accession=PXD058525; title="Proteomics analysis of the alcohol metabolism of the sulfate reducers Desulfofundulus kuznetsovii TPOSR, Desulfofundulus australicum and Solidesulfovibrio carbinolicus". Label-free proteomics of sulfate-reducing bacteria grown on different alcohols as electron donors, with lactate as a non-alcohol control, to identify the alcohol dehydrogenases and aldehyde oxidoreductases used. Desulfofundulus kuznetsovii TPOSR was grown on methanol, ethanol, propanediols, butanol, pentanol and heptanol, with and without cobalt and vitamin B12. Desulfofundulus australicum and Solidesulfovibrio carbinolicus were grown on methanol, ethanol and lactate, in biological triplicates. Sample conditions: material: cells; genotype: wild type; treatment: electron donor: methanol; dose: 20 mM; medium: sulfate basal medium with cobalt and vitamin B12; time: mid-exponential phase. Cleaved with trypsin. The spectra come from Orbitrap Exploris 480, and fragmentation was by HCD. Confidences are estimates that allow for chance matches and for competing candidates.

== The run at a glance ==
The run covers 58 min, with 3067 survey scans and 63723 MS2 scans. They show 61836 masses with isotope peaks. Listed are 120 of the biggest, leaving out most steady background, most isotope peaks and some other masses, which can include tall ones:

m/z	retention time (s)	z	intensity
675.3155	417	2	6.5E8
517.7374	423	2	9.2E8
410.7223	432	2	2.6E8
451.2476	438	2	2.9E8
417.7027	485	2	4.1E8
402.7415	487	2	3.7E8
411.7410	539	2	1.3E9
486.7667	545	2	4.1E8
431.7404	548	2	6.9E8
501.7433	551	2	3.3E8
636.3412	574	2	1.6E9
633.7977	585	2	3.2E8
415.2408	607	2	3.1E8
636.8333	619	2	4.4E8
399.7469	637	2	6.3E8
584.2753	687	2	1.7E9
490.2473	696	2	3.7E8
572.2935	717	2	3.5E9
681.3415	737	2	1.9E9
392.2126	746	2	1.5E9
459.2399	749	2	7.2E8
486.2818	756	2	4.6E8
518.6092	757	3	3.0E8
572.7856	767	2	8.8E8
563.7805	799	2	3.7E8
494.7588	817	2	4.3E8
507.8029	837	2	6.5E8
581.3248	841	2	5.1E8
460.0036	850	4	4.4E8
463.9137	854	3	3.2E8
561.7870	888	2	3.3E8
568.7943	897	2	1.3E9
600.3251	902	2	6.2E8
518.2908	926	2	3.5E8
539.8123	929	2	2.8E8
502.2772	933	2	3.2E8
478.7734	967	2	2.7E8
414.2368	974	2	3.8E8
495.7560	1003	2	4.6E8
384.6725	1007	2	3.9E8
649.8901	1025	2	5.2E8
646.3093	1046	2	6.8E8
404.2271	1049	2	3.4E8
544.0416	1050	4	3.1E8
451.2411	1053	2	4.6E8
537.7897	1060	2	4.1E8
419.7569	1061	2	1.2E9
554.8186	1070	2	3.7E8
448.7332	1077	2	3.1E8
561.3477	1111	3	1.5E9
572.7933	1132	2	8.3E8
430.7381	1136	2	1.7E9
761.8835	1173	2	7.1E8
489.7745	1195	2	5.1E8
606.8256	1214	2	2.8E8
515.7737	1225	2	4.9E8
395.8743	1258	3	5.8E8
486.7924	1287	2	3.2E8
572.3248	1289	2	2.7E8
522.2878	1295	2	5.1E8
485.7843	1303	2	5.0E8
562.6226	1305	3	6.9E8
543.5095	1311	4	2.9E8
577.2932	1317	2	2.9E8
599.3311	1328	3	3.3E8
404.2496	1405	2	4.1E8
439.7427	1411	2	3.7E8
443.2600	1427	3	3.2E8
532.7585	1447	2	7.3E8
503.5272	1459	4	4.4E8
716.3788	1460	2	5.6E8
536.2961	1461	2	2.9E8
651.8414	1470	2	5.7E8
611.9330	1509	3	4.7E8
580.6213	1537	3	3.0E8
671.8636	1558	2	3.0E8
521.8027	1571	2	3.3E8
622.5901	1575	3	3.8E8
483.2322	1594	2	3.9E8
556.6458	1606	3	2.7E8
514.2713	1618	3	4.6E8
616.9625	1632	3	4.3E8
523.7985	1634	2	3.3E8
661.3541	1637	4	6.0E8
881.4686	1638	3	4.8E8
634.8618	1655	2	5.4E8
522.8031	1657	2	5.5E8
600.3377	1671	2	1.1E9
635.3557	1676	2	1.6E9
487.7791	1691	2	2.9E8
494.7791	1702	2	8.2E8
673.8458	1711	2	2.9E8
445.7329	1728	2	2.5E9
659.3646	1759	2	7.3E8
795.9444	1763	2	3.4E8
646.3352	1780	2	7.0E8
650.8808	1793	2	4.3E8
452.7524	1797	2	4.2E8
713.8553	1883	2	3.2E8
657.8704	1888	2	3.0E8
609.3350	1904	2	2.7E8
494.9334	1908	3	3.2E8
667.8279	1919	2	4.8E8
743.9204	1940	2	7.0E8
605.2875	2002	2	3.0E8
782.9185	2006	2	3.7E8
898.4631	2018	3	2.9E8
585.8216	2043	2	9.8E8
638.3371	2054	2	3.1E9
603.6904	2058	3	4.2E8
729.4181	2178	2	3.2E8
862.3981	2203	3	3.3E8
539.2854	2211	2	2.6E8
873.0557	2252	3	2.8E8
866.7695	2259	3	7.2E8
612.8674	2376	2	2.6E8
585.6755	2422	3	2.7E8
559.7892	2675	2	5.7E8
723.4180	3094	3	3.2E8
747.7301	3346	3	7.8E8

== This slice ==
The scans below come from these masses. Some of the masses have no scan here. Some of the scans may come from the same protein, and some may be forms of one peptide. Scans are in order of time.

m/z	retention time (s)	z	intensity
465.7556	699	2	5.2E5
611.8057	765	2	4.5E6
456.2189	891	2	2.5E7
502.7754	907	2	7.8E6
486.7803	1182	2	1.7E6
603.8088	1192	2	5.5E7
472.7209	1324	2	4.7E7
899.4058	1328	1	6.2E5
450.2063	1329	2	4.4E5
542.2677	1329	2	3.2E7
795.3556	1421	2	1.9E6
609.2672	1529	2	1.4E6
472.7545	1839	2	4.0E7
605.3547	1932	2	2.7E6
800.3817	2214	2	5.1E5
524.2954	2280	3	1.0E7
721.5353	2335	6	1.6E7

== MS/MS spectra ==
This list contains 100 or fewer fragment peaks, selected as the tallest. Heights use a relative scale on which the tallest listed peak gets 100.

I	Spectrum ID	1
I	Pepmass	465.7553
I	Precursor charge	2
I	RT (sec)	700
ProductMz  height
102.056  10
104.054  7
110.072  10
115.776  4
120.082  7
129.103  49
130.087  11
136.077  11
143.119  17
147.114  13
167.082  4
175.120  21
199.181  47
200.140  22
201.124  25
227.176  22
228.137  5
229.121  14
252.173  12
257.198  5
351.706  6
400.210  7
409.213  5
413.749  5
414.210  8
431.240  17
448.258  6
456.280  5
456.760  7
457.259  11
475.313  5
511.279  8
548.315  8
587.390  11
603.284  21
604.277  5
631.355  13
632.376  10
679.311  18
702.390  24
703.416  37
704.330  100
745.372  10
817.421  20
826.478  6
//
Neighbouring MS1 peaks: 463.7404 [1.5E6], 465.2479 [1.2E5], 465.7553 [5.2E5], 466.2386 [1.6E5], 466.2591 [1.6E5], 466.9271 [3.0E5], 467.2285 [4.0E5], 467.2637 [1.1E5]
First choice: LLTGDQGAR, 85%
From: AraC family transcriptional regulator (C3Y92_07480, A0A4P6HJN6, Solidesulfovibrio carbinolicus)
Fragment assignments: 175.120 is y1 | 199.181 is a2 | 227.176 is b2 | 400.210 is y8-H2O(2+) | 409.213 is y8(2+) | 414.210 is y4-NH3 | 431.240 is y4 | 603.284 is y6 | 704.330 is y7 | 817.421 is y8

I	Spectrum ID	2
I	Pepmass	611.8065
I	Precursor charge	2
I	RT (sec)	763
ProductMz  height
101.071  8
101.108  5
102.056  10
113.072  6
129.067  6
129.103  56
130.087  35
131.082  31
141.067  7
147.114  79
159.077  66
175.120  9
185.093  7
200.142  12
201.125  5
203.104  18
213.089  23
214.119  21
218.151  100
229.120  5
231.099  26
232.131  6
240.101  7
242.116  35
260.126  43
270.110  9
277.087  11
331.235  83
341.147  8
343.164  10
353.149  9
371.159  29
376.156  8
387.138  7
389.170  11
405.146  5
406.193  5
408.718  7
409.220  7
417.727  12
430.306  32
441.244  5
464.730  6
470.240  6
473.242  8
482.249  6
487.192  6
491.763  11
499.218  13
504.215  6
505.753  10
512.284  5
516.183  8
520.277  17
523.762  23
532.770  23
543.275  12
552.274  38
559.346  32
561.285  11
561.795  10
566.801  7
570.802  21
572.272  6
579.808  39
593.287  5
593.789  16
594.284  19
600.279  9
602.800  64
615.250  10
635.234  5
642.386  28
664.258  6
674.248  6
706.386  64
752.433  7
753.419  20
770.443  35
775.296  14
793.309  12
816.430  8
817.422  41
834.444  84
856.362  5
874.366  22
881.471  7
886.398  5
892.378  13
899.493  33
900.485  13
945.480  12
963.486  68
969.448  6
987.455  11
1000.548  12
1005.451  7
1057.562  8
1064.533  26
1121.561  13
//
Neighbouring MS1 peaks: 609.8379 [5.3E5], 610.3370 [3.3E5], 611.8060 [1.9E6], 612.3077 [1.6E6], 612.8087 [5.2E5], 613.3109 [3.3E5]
First choice: TGTEQM(ox)EVLAK, 99%
From: Deoxyhypusine synthase (C3Y92_09330, A0A4P6HJM4, Solidesulfovibrio carbinolicus)
Fragment assignments: 101.071 is immonium Q | 101.108 is immonium K | 102.056 is immonium E | 129.103 is y1-H2O | 130.087 is y1-NH3 | 131.082 is a2 | 141.067 is b2-H2O | 147.114 is y1 | 159.077 is b2 | 200.142 is y2-H2O | 201.125 is y2-NH3 | 203.104 is int TE-CO | 213.089 is int TE-H2O | 218.151 is y2 | 229.120 is int EV | 231.099 is int TE | 232.131 is a3 | 242.116 is b3-H2O | 260.126 is b3 | 277.087 is int M(ox)E | 331.235 is y3 | 371.159 is b4-H2O | 376.156 is int M(ox)EV | 387.138 is int EQM(ox)-H2O | 389.170 is b4 | 405.146 is int EQM(ox) | 408.718 is y7-H2O(2+) | 409.220 is y7-H2O(2+) iso1 | 417.727 is y7(2+) | 430.306 is y4 | 473.242 is y8-H2O(2+) | 482.249 is y8(2+) | 499.218 is b5-H2O | 504.215 is int QM(ox)EV | 523.762 is y9-H2O(2+) | 532.770 is y9(2+) | 552.274 is y10-H2O(2+) | 559.346 is y5 | 561.285 is y10(2+) | 579.808 is parent-CH4SO(2+) | 602.800 is parent-H2O(2+) | 642.386 is y6-CH4SO | 664.258 is b6 | 706.386 is y6 | 770.443 is y7-CH4SO | 775.296 is b7-H2O | 793.309 is b7 | 816.430 is y7-H2O | 817.422 is y7-NH3 | 834.444 is y7 | 874.366 is b8-H2O | 892.378 is b8 | 899.493 is y8-CH4SO | 945.480 is y8-H2O | 963.486 is y8 | 987.455 is b9-H2O | 1005.451 is b9 | 1057.562 is y10-CH4SO | 1064.533 is y9 | 1121.561 is y10

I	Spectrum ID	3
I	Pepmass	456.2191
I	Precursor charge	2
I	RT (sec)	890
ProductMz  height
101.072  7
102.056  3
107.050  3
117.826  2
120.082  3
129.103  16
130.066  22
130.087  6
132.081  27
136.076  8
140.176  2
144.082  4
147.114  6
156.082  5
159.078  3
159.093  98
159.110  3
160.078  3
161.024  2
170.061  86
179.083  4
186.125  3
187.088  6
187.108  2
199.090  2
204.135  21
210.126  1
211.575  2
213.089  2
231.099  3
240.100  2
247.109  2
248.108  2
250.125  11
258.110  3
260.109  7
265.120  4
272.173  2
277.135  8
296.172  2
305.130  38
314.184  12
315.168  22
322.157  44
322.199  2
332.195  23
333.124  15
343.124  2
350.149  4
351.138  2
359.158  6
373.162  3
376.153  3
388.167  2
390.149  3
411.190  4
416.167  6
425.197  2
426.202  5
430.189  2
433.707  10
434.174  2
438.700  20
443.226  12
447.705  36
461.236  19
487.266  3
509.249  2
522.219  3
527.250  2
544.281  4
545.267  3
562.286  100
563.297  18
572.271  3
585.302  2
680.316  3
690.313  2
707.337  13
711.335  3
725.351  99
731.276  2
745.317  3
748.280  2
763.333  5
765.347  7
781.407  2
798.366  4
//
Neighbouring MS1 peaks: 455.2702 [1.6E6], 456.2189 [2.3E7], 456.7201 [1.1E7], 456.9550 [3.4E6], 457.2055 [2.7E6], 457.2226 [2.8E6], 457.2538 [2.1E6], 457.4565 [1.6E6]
First choice: WYTEQGK, 99%
From: Deoxyhypusine synthase (C3Y92_09330, A0A4P6HJM4, Solidesulfovibrio carbinolicus)
Fragment assignments: 101.072 is immonium Q | 102.056 is immonium E | 129.103 is y1-H2O | 130.087 is y1-NH3 | 136.076 is immonium Y | 147.114 is y1 | 159.093 is immonium W | 186.125 is y2-H2O | 187.108 is y2-NH3 | 204.135 is y2 | 213.089 is int TE-H2O | 231.099 is int TE | 240.100 is int EQ-H2O | 247.109 is int YT-H2O | 258.110 is int EQ | 265.120 is int YT | 314.184 is y3-H2O | 315.168 is y3-NH3 | 322.157 is a2 | 332.195 is y3 | 350.149 is b2 | 359.158 is int TEQ | 443.226 is y4-H2O | 447.705 is parent-NH3(2+) | 461.236 is y4 | 522.219 is int YTEQ | 544.281 is y5-H2O | 562.286 is y5 | 707.337 is y6-H2O | 725.351 is y6

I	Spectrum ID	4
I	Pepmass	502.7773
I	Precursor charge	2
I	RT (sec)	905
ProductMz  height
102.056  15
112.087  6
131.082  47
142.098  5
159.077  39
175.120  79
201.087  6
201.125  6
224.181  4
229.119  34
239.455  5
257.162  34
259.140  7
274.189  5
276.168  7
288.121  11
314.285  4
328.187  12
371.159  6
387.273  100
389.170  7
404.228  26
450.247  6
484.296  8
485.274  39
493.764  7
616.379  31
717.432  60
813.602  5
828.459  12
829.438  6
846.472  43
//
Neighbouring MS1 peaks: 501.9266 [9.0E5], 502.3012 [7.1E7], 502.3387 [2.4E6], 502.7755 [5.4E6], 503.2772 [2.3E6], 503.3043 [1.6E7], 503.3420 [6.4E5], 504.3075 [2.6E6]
First choice: SAETLVQTR, 99%
From: Cell entry protein (C3Y92_05460, A0A4P6HNJ0, Solidesulfovibrio carbinolicus)
Fragment assignments: 102.056 is immonium E | 112.087 is immonium R-NH3 | 131.082 is a2 | 159.077 is b2 | 175.120 is y1 | 201.087 is int AE | 259.140 is y2-NH3 | 276.168 is y2 | 288.121 is b3 | 371.159 is b4-H2O | 389.170 is b4 | 404.228 is y3 | 616.379 is y5 | 717.432 is y6 | 828.459 is y7-H2O | 829.438 is y7-NH3 | 846.472 is y7

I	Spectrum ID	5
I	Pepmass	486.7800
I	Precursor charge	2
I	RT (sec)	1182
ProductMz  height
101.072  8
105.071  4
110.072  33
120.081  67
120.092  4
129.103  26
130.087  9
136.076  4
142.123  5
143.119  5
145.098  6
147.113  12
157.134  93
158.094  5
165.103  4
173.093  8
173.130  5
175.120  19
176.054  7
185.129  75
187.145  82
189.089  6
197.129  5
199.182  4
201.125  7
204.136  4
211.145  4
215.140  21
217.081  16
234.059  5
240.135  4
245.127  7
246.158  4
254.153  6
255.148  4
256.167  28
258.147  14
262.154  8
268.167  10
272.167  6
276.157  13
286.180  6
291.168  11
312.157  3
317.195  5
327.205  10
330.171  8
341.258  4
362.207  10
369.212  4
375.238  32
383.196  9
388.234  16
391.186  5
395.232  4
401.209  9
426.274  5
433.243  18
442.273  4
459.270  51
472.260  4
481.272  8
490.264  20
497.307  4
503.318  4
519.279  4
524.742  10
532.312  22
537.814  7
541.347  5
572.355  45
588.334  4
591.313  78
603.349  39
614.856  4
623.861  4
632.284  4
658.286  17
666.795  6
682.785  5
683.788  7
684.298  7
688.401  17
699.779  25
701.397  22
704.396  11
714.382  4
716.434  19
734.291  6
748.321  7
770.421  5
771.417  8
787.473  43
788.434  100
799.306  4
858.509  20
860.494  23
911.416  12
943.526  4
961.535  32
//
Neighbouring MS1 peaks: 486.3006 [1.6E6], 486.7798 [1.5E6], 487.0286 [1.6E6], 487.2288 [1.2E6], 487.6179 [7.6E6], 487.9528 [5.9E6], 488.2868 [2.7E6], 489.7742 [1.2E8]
First choice: ALSEIAAAAR, 99%
From: Cell entry protein (C3Y92_05460, A0A4P6HNJ0, Solidesulfovibrio carbinolicus)
Fragment assignments: 157.134 is a2 | 158.094 is y1-NH3 | 175.120 is y1 | 185.129 is b2 | 246.158 is y2 | 254.153 is b3-H2O | 317.195 is y3 | 327.205 is int IAAA | 383.196 is b4-H2O | 388.234 is y4 | 401.209 is b4 | 459.270 is y5 | 572.355 is y6 | 701.397 is y7 | 770.421 is y8-H2O | 788.434 is y8
Likely also present: IAALAVAASGK, 2+, precursor 486.30. Ions: 147.113 is y1 | 204.136 is y2 | 256.167 is b3 | 291.168 is y3 | 362.207 is y4 | 433.243 is y5 | 532.312 is y6 | 603.349 is y7 | 716.434 is y8 | 787.473 is y9 | 858.509 is y10

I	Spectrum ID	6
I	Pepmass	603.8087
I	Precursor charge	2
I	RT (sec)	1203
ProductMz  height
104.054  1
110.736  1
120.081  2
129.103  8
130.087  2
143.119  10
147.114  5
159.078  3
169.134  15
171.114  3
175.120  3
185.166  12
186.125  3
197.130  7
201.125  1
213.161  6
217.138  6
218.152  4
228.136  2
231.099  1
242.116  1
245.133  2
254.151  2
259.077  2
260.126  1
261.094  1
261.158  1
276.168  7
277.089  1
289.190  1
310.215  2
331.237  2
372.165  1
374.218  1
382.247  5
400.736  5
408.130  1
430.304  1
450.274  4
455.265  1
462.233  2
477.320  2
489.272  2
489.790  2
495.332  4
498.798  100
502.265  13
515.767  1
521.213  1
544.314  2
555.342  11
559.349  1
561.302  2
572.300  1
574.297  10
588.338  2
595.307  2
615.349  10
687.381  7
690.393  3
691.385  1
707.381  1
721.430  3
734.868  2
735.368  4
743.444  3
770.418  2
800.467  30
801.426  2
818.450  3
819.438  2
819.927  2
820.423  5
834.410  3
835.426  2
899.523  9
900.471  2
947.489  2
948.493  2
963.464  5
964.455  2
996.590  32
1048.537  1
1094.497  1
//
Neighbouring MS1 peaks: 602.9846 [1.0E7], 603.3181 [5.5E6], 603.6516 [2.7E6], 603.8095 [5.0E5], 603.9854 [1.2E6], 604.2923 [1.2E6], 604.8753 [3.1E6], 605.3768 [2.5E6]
Against scan 2, the neutral mass is about 16.00 Da lighter. The peaks in common include that scan's b2, b3, y1, y2, y3, y4 and y5. Shifted by that mass: scan 2's y6 to 690.393, y7 to 818.450, y8 to 947.489, y9 to 1048.537.
First choice: TGTEQMEVLAK, 90%
From: Deoxyhypusine synthase (C3Y92_09330, A0A4P6HJM4, Solidesulfovibrio carbinolicus)
Fragment assignments: 104.054 is immonium M | 129.103 is y1-H2O | 130.087 is y1-NH3 | 147.114 is y1 | 159.078 is b2 | 201.125 is y2-NH3 | 218.152 is y2 | 242.116 is b3-H2O | 260.126 is b3 | 331.237 is y3 | 430.304 is y4 | 515.767 is y9-H2O(2+) | 559.349 is y5 | 690.393 is y6 | 801.426 is y7-NH3 | 818.450 is y7 | 947.489 is y8 | 948.493 is y8 iso1 | 1048.537 is y9

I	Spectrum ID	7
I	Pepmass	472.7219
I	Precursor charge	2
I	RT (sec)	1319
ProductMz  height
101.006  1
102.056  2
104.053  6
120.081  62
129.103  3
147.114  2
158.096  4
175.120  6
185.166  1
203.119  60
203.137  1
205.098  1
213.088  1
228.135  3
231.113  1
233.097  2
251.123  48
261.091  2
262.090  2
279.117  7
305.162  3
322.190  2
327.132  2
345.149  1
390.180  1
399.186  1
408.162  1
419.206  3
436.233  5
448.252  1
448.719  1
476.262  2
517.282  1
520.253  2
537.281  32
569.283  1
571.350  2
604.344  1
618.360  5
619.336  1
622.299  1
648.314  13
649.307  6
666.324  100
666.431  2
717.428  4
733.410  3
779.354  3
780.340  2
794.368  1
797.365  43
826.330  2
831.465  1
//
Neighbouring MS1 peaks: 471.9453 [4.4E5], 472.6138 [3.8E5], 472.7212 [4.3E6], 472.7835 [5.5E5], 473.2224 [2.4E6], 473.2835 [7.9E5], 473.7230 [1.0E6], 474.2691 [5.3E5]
First choice: FMETNFR, 99%
From: Deoxyhypusine synthase (C3Y92_09330, A0A4P6HJM4, Solidesulfovibrio carbinolicus)
Fragment assignments: 102.056 is immonium E | 104.053 is immonium M | 120.081 is immonium F | 175.120 is y1 | 233.097 is int ME-CO | 251.123 is a2 | 261.091 is int ME | 279.117 is b2 | 305.162 is y2-NH3 | 322.190 is y2 | 390.180 is y6-H2O(2+) | 399.186 is y6(2+) | 408.162 is b3 | 419.206 is y3-NH3 | 436.233 is y3 | 520.253 is y4-NH3 | 537.281 is y4 | 648.314 is y5-H2O | 666.324 is y5 | 779.354 is y6-H2O | 780.340 is y6-NH3 | 797.365 is y6

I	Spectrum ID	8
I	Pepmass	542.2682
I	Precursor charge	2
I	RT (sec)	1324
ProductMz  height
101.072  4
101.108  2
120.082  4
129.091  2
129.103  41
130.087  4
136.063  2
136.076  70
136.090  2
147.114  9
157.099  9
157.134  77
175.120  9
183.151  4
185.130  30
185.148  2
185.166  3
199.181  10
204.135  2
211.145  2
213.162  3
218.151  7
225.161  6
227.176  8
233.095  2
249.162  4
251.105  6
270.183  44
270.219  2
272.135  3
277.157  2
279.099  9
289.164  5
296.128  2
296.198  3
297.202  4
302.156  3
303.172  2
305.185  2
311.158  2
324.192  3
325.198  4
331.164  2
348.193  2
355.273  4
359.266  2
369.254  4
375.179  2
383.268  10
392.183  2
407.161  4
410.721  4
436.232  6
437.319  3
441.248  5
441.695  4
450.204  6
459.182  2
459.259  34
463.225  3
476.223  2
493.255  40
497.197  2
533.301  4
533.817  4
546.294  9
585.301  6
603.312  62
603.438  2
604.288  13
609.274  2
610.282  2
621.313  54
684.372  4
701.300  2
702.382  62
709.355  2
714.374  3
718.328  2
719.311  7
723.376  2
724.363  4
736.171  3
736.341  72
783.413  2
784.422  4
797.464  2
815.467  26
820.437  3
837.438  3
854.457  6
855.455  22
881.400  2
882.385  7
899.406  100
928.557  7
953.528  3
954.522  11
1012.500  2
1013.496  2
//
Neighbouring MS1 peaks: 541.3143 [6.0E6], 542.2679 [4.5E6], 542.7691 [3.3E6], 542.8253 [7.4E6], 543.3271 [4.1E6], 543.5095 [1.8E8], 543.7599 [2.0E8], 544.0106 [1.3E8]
First choice: ALYDQGFNR, 99%
From: Deoxyhypusine synthase (C3Y92_09330, A0A4P6HJM4, Solidesulfovibrio carbinolicus)
Fragment assignments: 101.072 is immonium Q | 120.082 is immonium F | 136.076 is immonium Y | 157.134 is a2 | 175.120 is y1 | 185.130 is b2 | 249.162 is int LY-CO | 251.105 is int YD-CO | 272.135 is y2-NH3 | 277.157 is int LY | 279.099 is int YD | 289.164 is y2 | 311.158 is y5(2+) | 348.193 is b3 | 392.183 is int LYD | 407.161 is int YDQ | 436.232 is y3 | 441.695 is y7-NH3(2+) | 450.204 is y7(2+) | 463.225 is b4 | 476.223 is y4-NH3 | 493.255 is y4 | 604.288 is y5-NH3 | 621.313 is y5 | 718.328 is y6-H2O | 719.311 is y6-NH3 | 736.341 is y6 | 881.400 is y7-H2O | 882.385 is y7-NH3 | 899.406 is y7
Likely also present: GVLLVGSPGTGK, 2+, precursor 542.83. Ions: 147.114 is y1 | 157.099 is b2 | 204.135 is y2 | 270.183 is b3 | 305.185 is y3 | 383.268 is b4 | 459.259 is y5 | 546.294 is y6 | 603.312 is y7 | 702.382 is y8 | 815.467 is y9 | 928.557 is y10

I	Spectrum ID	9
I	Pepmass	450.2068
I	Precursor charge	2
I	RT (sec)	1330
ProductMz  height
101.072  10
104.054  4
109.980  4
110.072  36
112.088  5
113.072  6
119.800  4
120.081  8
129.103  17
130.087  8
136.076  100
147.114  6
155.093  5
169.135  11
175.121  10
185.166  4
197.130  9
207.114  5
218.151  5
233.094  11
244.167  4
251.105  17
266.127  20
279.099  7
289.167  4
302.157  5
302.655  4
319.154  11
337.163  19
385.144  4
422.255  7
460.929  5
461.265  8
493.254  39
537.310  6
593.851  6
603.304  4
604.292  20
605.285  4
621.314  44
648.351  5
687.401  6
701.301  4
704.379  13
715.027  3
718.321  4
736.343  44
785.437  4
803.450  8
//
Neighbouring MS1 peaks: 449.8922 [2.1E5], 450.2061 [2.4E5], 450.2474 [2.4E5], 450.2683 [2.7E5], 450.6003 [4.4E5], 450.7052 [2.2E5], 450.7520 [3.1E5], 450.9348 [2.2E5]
Relative to scan 8, this peptide measures about 184.12 Da lighter. The two peak together, so the shorter may have broken off the longer in the ion source. Recurring here: scan 8's y1, y2, y4, y5 and y6. Moved by the same mass: scan 8's b4 to 279.099 (b2 here).
First choice: YDQGFNR, 98%
From: Deoxyhypusine synthase (C3Y92_09330, A0A4P6HJM4, Solidesulfovibrio carbinolicus)
Fragment assignments: 101.072 is immonium Q | 112.088 is immonium R-NH3 | 120.081 is immonium F | 136.076 is immonium Y | 175.121 is y1 | 251.105 is a2 | 279.099 is b2 | 289.167 is y2 | 493.254 is y4 | 604.292 is y5-NH3 | 621.314 is y5 | 718.321 is y6-H2O | 736.343 is y6

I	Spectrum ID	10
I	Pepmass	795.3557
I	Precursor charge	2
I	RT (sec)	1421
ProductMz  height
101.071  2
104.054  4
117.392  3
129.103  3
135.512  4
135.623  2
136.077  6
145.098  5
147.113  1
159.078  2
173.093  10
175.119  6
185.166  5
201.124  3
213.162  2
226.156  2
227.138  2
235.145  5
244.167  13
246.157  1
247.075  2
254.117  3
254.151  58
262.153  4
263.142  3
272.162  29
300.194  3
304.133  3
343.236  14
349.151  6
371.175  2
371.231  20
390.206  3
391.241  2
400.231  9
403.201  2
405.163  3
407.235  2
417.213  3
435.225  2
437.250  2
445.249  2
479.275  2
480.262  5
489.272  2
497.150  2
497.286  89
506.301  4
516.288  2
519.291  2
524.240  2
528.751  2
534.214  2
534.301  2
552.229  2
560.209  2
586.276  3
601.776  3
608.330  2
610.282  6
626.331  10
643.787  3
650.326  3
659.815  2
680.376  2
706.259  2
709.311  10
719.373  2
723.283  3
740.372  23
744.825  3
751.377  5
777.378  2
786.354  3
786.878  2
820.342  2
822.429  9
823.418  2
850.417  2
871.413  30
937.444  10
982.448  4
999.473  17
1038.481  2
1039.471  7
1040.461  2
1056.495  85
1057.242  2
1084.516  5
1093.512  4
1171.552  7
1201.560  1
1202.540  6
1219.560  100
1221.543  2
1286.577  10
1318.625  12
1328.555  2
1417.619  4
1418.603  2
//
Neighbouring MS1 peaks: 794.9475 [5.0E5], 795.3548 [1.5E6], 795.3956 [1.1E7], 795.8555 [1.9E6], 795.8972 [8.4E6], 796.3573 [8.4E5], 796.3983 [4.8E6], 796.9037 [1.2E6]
First choice: TAMDSFDATMKESR, 90%
From: Cell entry protein (C3Y92_05460, A0A4P6HNJ0, Solidesulfovibrio carbinolicus)
Fragment assignments: 104.054 is immonium M | 145.098 is a2 | 173.093 is b2 | 175.119 is y1 | 262.153 is y2 | 304.133 is b3 | 403.201 is y7-NH3(2+) | 519.291 is y4 | 586.276 is y10(2+) | 643.787 is y11(2+) | 650.326 is y5 | 709.311 is y12(2+) | 744.825 is y13(2+) | 751.377 is y6 | 786.354 is parent-H2O(2+) | 822.429 is y7 | 937.444 is y8 | 1084.516 is y9 | 1171.552 is y10 | 1286.577 is y11 | 1328.555 is b12 | 1417.619 is y12
Likely also present: ASLVYGQMNEPPGAR, 2+, precursor 795.40. Ions: 159.078 is b2 | 246.157 is y2 | 272.162 is b3 | 371.231 is b4 | 400.231 is y4 | 497.286 is y5 | 626.331 is y6 | 719.373 is b7 | 740.372 is y7 | 850.417 is b8 | 871.413 is y8 | 999.473 is y9 | 1056.495 is y10 | 1219.560 is y11 | 1318.625 is y12

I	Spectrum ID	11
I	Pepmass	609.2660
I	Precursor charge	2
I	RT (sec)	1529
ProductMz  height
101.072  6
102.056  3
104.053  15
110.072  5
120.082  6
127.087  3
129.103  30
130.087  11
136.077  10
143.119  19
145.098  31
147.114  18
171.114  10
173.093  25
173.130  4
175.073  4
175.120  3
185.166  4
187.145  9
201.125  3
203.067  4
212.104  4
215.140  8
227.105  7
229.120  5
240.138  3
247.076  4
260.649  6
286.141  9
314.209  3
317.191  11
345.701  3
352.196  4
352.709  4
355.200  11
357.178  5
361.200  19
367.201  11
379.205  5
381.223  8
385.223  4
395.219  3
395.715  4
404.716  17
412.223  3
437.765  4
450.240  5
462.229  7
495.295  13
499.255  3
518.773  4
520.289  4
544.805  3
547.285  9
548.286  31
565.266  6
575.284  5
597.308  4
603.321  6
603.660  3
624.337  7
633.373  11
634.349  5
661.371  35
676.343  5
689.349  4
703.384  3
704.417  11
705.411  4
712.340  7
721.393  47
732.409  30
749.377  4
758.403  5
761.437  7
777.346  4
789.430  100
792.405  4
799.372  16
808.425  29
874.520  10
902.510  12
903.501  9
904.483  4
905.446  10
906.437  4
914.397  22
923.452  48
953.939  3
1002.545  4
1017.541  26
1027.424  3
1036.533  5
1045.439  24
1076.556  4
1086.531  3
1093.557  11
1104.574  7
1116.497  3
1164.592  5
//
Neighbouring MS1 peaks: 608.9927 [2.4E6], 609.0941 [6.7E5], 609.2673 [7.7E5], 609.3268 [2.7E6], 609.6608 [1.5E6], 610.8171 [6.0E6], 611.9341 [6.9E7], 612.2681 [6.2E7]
Against scan 10, the neutral mass is about 372.18 Da lighter. The peaks in common include that scan's b2. Moved by the same mass: that scan's y4 to 147.114 (y1 here), y6 to 379.205 (y3 here), y7 to 450.240 (y4 here), y8 to 565.266 (y5 here), y9 to 712.340 (y6 here).
First choice: TAMDSFDATMK, 99%
From: Cell entry protein (C3Y92_05460, A0A4P6HNJ0, Solidesulfovibrio carbinolicus)
Fragment assignments: 104.053 is immonium M | 120.082 is immonium F | 129.103 is y1-H2O | 130.087 is y1-NH3 | 145.098 is a2 | 147.114 is y1 | 173.093 is b2 | 379.205 is y3 | 450.240 is y4 | 565.266 is y5 | 712.340 is y6 | 799.372 is y7 | 914.397 is y8 | 1027.424 is y9-H2O | 1045.439 is y9
Likely also present: IRDYLAGLDSPEKGYK, 3+, precursor 608.99. Ions: 367.201 is y3 | 385.223 is b3 | 495.295 is y4 | 548.286 is b4 | 624.337 is y5 | 661.371 is b5 | 721.393 is y6 | 732.409 is b6 | 789.430 is b7 | 808.425 is y7 | 902.510 is b8 | 923.452 is y8 | 1017.541 is b9 | 1036.533 is y9 | 1093.557 is y10 | 1104.574 is b10 | 1164.592 is y11

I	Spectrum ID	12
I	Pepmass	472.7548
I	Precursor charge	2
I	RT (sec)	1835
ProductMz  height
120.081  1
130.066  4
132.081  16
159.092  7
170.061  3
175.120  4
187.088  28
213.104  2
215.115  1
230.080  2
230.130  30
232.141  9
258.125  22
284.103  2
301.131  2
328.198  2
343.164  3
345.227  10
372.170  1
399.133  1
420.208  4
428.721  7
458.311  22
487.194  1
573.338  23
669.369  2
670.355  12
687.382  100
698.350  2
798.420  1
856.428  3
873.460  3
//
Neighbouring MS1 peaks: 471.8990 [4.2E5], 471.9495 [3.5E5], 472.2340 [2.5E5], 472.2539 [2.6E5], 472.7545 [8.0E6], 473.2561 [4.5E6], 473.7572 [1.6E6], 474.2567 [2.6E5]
First choice: AWNDLLGR, 99%
From: Deoxyhypusine synthase (C3Y92_09330, A0A4P6HJM4, Solidesulfovibrio carbinolicus)
Fragment assignments: 159.092 is immonium W | 175.120 is y1 | 215.115 is y2-NH3 | 230.080 is int ND | 230.130 is a2 | 232.141 is y2 | 258.125 is b2 | 301.131 is int WN | 328.198 is y3-NH3 | 343.164 is int NDL | 345.227 is y3 | 372.170 is b3 | 428.721 is y7-NH3(2+) | 458.311 is y4 | 487.194 is b4 | 573.338 is y5 | 669.369 is y6-H2O | 670.355 is y6-NH3 | 687.382 is y6 | 856.428 is y7-NH3 | 873.460 is y7

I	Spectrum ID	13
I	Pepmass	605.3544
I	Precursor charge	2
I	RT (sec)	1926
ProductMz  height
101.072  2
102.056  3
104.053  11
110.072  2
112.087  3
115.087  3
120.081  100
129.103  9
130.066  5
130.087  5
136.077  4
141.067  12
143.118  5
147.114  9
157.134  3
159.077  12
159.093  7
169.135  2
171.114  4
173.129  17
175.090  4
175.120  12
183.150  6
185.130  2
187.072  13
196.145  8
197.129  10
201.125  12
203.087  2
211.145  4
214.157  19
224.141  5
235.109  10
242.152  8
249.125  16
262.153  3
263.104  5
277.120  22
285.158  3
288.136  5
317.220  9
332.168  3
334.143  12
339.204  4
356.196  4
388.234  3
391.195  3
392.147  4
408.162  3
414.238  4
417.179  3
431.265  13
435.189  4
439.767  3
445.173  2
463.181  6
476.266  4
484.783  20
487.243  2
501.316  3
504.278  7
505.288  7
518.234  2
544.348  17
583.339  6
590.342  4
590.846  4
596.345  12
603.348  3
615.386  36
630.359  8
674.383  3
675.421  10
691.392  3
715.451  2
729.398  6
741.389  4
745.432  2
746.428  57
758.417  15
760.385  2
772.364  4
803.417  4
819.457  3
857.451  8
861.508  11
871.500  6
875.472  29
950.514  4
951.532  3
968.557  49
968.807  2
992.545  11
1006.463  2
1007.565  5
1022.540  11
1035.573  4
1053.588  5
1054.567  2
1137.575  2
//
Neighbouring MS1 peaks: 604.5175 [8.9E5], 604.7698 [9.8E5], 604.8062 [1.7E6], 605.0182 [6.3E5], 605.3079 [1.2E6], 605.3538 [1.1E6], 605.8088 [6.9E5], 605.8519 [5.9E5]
First choice: QLPLQELVNR, 99%
From: Cell entry protein (C3Y92_05460, A0A4P6HNJ0, Solidesulfovibrio carbinolicus)
Fragment assignments: 101.072 is a1 | 102.056 is immonium E | 112.087 is immonium R-NH3 | 175.120 is y1 | 214.157 is a2 | 224.141 is b2-H2O | 242.152 is b2 | 339.204 is b3 | 388.234 is y3 | 476.266 is y8-NH3(2+) | 484.783 is y8(2+) | 501.316 is y4 | 596.345 is parent-H2O(2+) | 630.359 is y5 | 741.389 is y6-NH3 | 758.417 is y6 | 871.500 is y7 | 951.532 is y8-NH3 | 968.557 is y8
Likely also present: ADFEMALNGIK, 2+, precursor 604.81. Ions: 147.114 is y1 | 187.072 is b2 | 317.220 is y3 | 334.143 is b3 | 431.265 is y4 | 463.181 is b4 | 544.348 is y5 | 615.386 is y6 | 746.428 is y7 | 875.472 is y8 | 1022.540 is y9

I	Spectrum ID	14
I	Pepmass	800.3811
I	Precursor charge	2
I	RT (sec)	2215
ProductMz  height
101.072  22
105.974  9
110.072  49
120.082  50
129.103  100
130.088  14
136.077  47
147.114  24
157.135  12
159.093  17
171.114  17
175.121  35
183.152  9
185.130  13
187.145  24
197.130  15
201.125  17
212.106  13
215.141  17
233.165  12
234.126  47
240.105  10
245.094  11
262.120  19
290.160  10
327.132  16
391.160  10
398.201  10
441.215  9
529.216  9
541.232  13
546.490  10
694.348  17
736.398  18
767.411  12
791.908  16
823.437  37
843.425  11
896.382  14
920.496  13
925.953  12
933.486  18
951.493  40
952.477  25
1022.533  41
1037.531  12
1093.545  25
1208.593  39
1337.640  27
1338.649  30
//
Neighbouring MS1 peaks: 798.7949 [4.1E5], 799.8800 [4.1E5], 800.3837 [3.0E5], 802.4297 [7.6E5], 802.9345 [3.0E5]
First choice: NFEDAAQSFTELAR as its M+1 isotope, 99%
From: Cell entry protein (C3Y92_05460, A0A4P6HNJ0, Solidesulfovibrio carbinolicus)
Fragment assignments: 101.072 is immonium Q | 120.082 is immonium F | 175.121 is y1 | 234.126 is a2 | 245.094 is b2-NH3 | 262.120 is b2 | 391.160 is b3 | 736.398 is y6 | 823.437 is y7 | 933.486 is y8-H2O | 951.493 is y8 | 1022.533 is y9 | 1093.545 is y10 | 1208.593 is y11 | 1337.640 is y12 | 1338.649 is y12 iso1

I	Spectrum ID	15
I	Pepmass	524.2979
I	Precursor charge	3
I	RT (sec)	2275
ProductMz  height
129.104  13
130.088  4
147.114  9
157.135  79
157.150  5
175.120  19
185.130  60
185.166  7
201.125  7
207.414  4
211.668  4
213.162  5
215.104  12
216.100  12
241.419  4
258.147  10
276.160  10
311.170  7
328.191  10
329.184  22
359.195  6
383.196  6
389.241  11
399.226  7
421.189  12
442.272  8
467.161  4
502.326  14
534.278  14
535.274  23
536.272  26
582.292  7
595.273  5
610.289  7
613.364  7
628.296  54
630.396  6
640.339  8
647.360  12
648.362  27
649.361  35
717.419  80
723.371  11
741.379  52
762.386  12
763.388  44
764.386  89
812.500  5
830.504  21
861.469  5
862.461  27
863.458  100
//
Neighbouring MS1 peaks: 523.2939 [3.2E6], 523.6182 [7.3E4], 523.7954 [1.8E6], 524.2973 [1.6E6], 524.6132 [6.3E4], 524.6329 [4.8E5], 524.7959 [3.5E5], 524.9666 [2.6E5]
First choice: KETPGDLLSQLIEK, 99%
From: Cell entry protein (C3Y92_05460, A0A4P6HNJ0, Solidesulfovibrio carbinolicus)
Fragment assignments: 129.104 is y1-H2O | 130.088 is y1-NH3 | 147.114 is y1 | 258.147 is b2 | 276.160 is y2 | 329.184 is int LSQ | 359.195 is b3 | 383.196 is int PGDL | 389.241 is y3 | 442.272 is int LLSQ | 502.326 is y4 | 610.289 is b6-H2O | 613.364 is y5-NH3 | 628.296 is b6 | 648.362 is b12(2+) | 717.419 is y6 | 723.371 is b7-H2O | 741.379 is b7 | 812.500 is y7-H2O | 830.504 is y7
Likely also present: ALVDLIMDR, 2+, precursor 523.29. Ions: 175.120 is y1 | 185.130 is b2 | 399.226 is b4 | 421.189 is y3 | 534.278 is y4 | 647.360 is y5 | 762.386 is y6

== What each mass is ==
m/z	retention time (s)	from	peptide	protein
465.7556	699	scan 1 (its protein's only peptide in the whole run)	LLTGDQGAR	AraC family transcriptional regulator (A0A4P6HJN6) (rests on one peptide)
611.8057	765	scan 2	TGTEQM(ox)EVLAK	Deoxyhypusine synthase (A0A4P6HJM4)
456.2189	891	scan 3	WYTEQGK	Deoxyhypusine synthase (A0A4P6HJM4)
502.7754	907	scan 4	SAETLVQTR	Cell entry protein (A0A4P6HNJ0)
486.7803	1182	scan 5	ALSEIAAAAR	Cell entry protein (A0A4P6HNJ0)
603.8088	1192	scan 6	TGTEQMEVLAK	Deoxyhypusine synthase (A0A4P6HJM4)
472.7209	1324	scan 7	FMETNFR	Deoxyhypusine synthase (A0A4P6HJM4)
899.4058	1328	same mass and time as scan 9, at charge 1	YDQGFNR	Deoxyhypusine synthase (A0A4P6HJM4)
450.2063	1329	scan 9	YDQGFNR	Deoxyhypusine synthase (A0A4P6HJM4)
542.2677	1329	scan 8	ALYDQGFNR	Deoxyhypusine synthase (A0A4P6HJM4)
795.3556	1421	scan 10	TAMDSFDATMKESR	Cell entry protein (A0A4P6HNJ0)
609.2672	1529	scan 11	TAMDSFDATMK	Cell entry protein (A0A4P6HNJ0)
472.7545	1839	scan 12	AWNDLLGR	Deoxyhypusine synthase (A0A4P6HJM4)
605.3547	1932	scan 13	QLPLQELVNR	Cell entry protein (A0A4P6HNJ0)
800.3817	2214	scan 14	NFEDAAQSFTELAR as its M+1 isotope	Cell entry protein (A0A4P6HNJ0)
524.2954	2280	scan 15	KETPGDLLSQLIEK	Cell entry protein (A0A4P6HNJ0)
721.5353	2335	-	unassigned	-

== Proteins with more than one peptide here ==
- Scans 2, 3, 6, 7, 8, 9 and 12: 6 peptides of Deoxyhypusine synthase (C3Y92_09330, A0A4P6HJM4, Solidesulfovibrio carbinolicus). These scans cover residues 7-13, 26-33, 102-110 and 211-228 of its 323 residues.
- Scans 4, 5, 10, 11, 13, 14 and 15: 7 peptides of Cell entry protein (C3Y92_05460, A0A4P6HNJ0, Solidesulfovibrio carbinolicus). These scans cover residues 104-126, 181-190, 238-251, 266-279 and 302-311 of its 336 residues.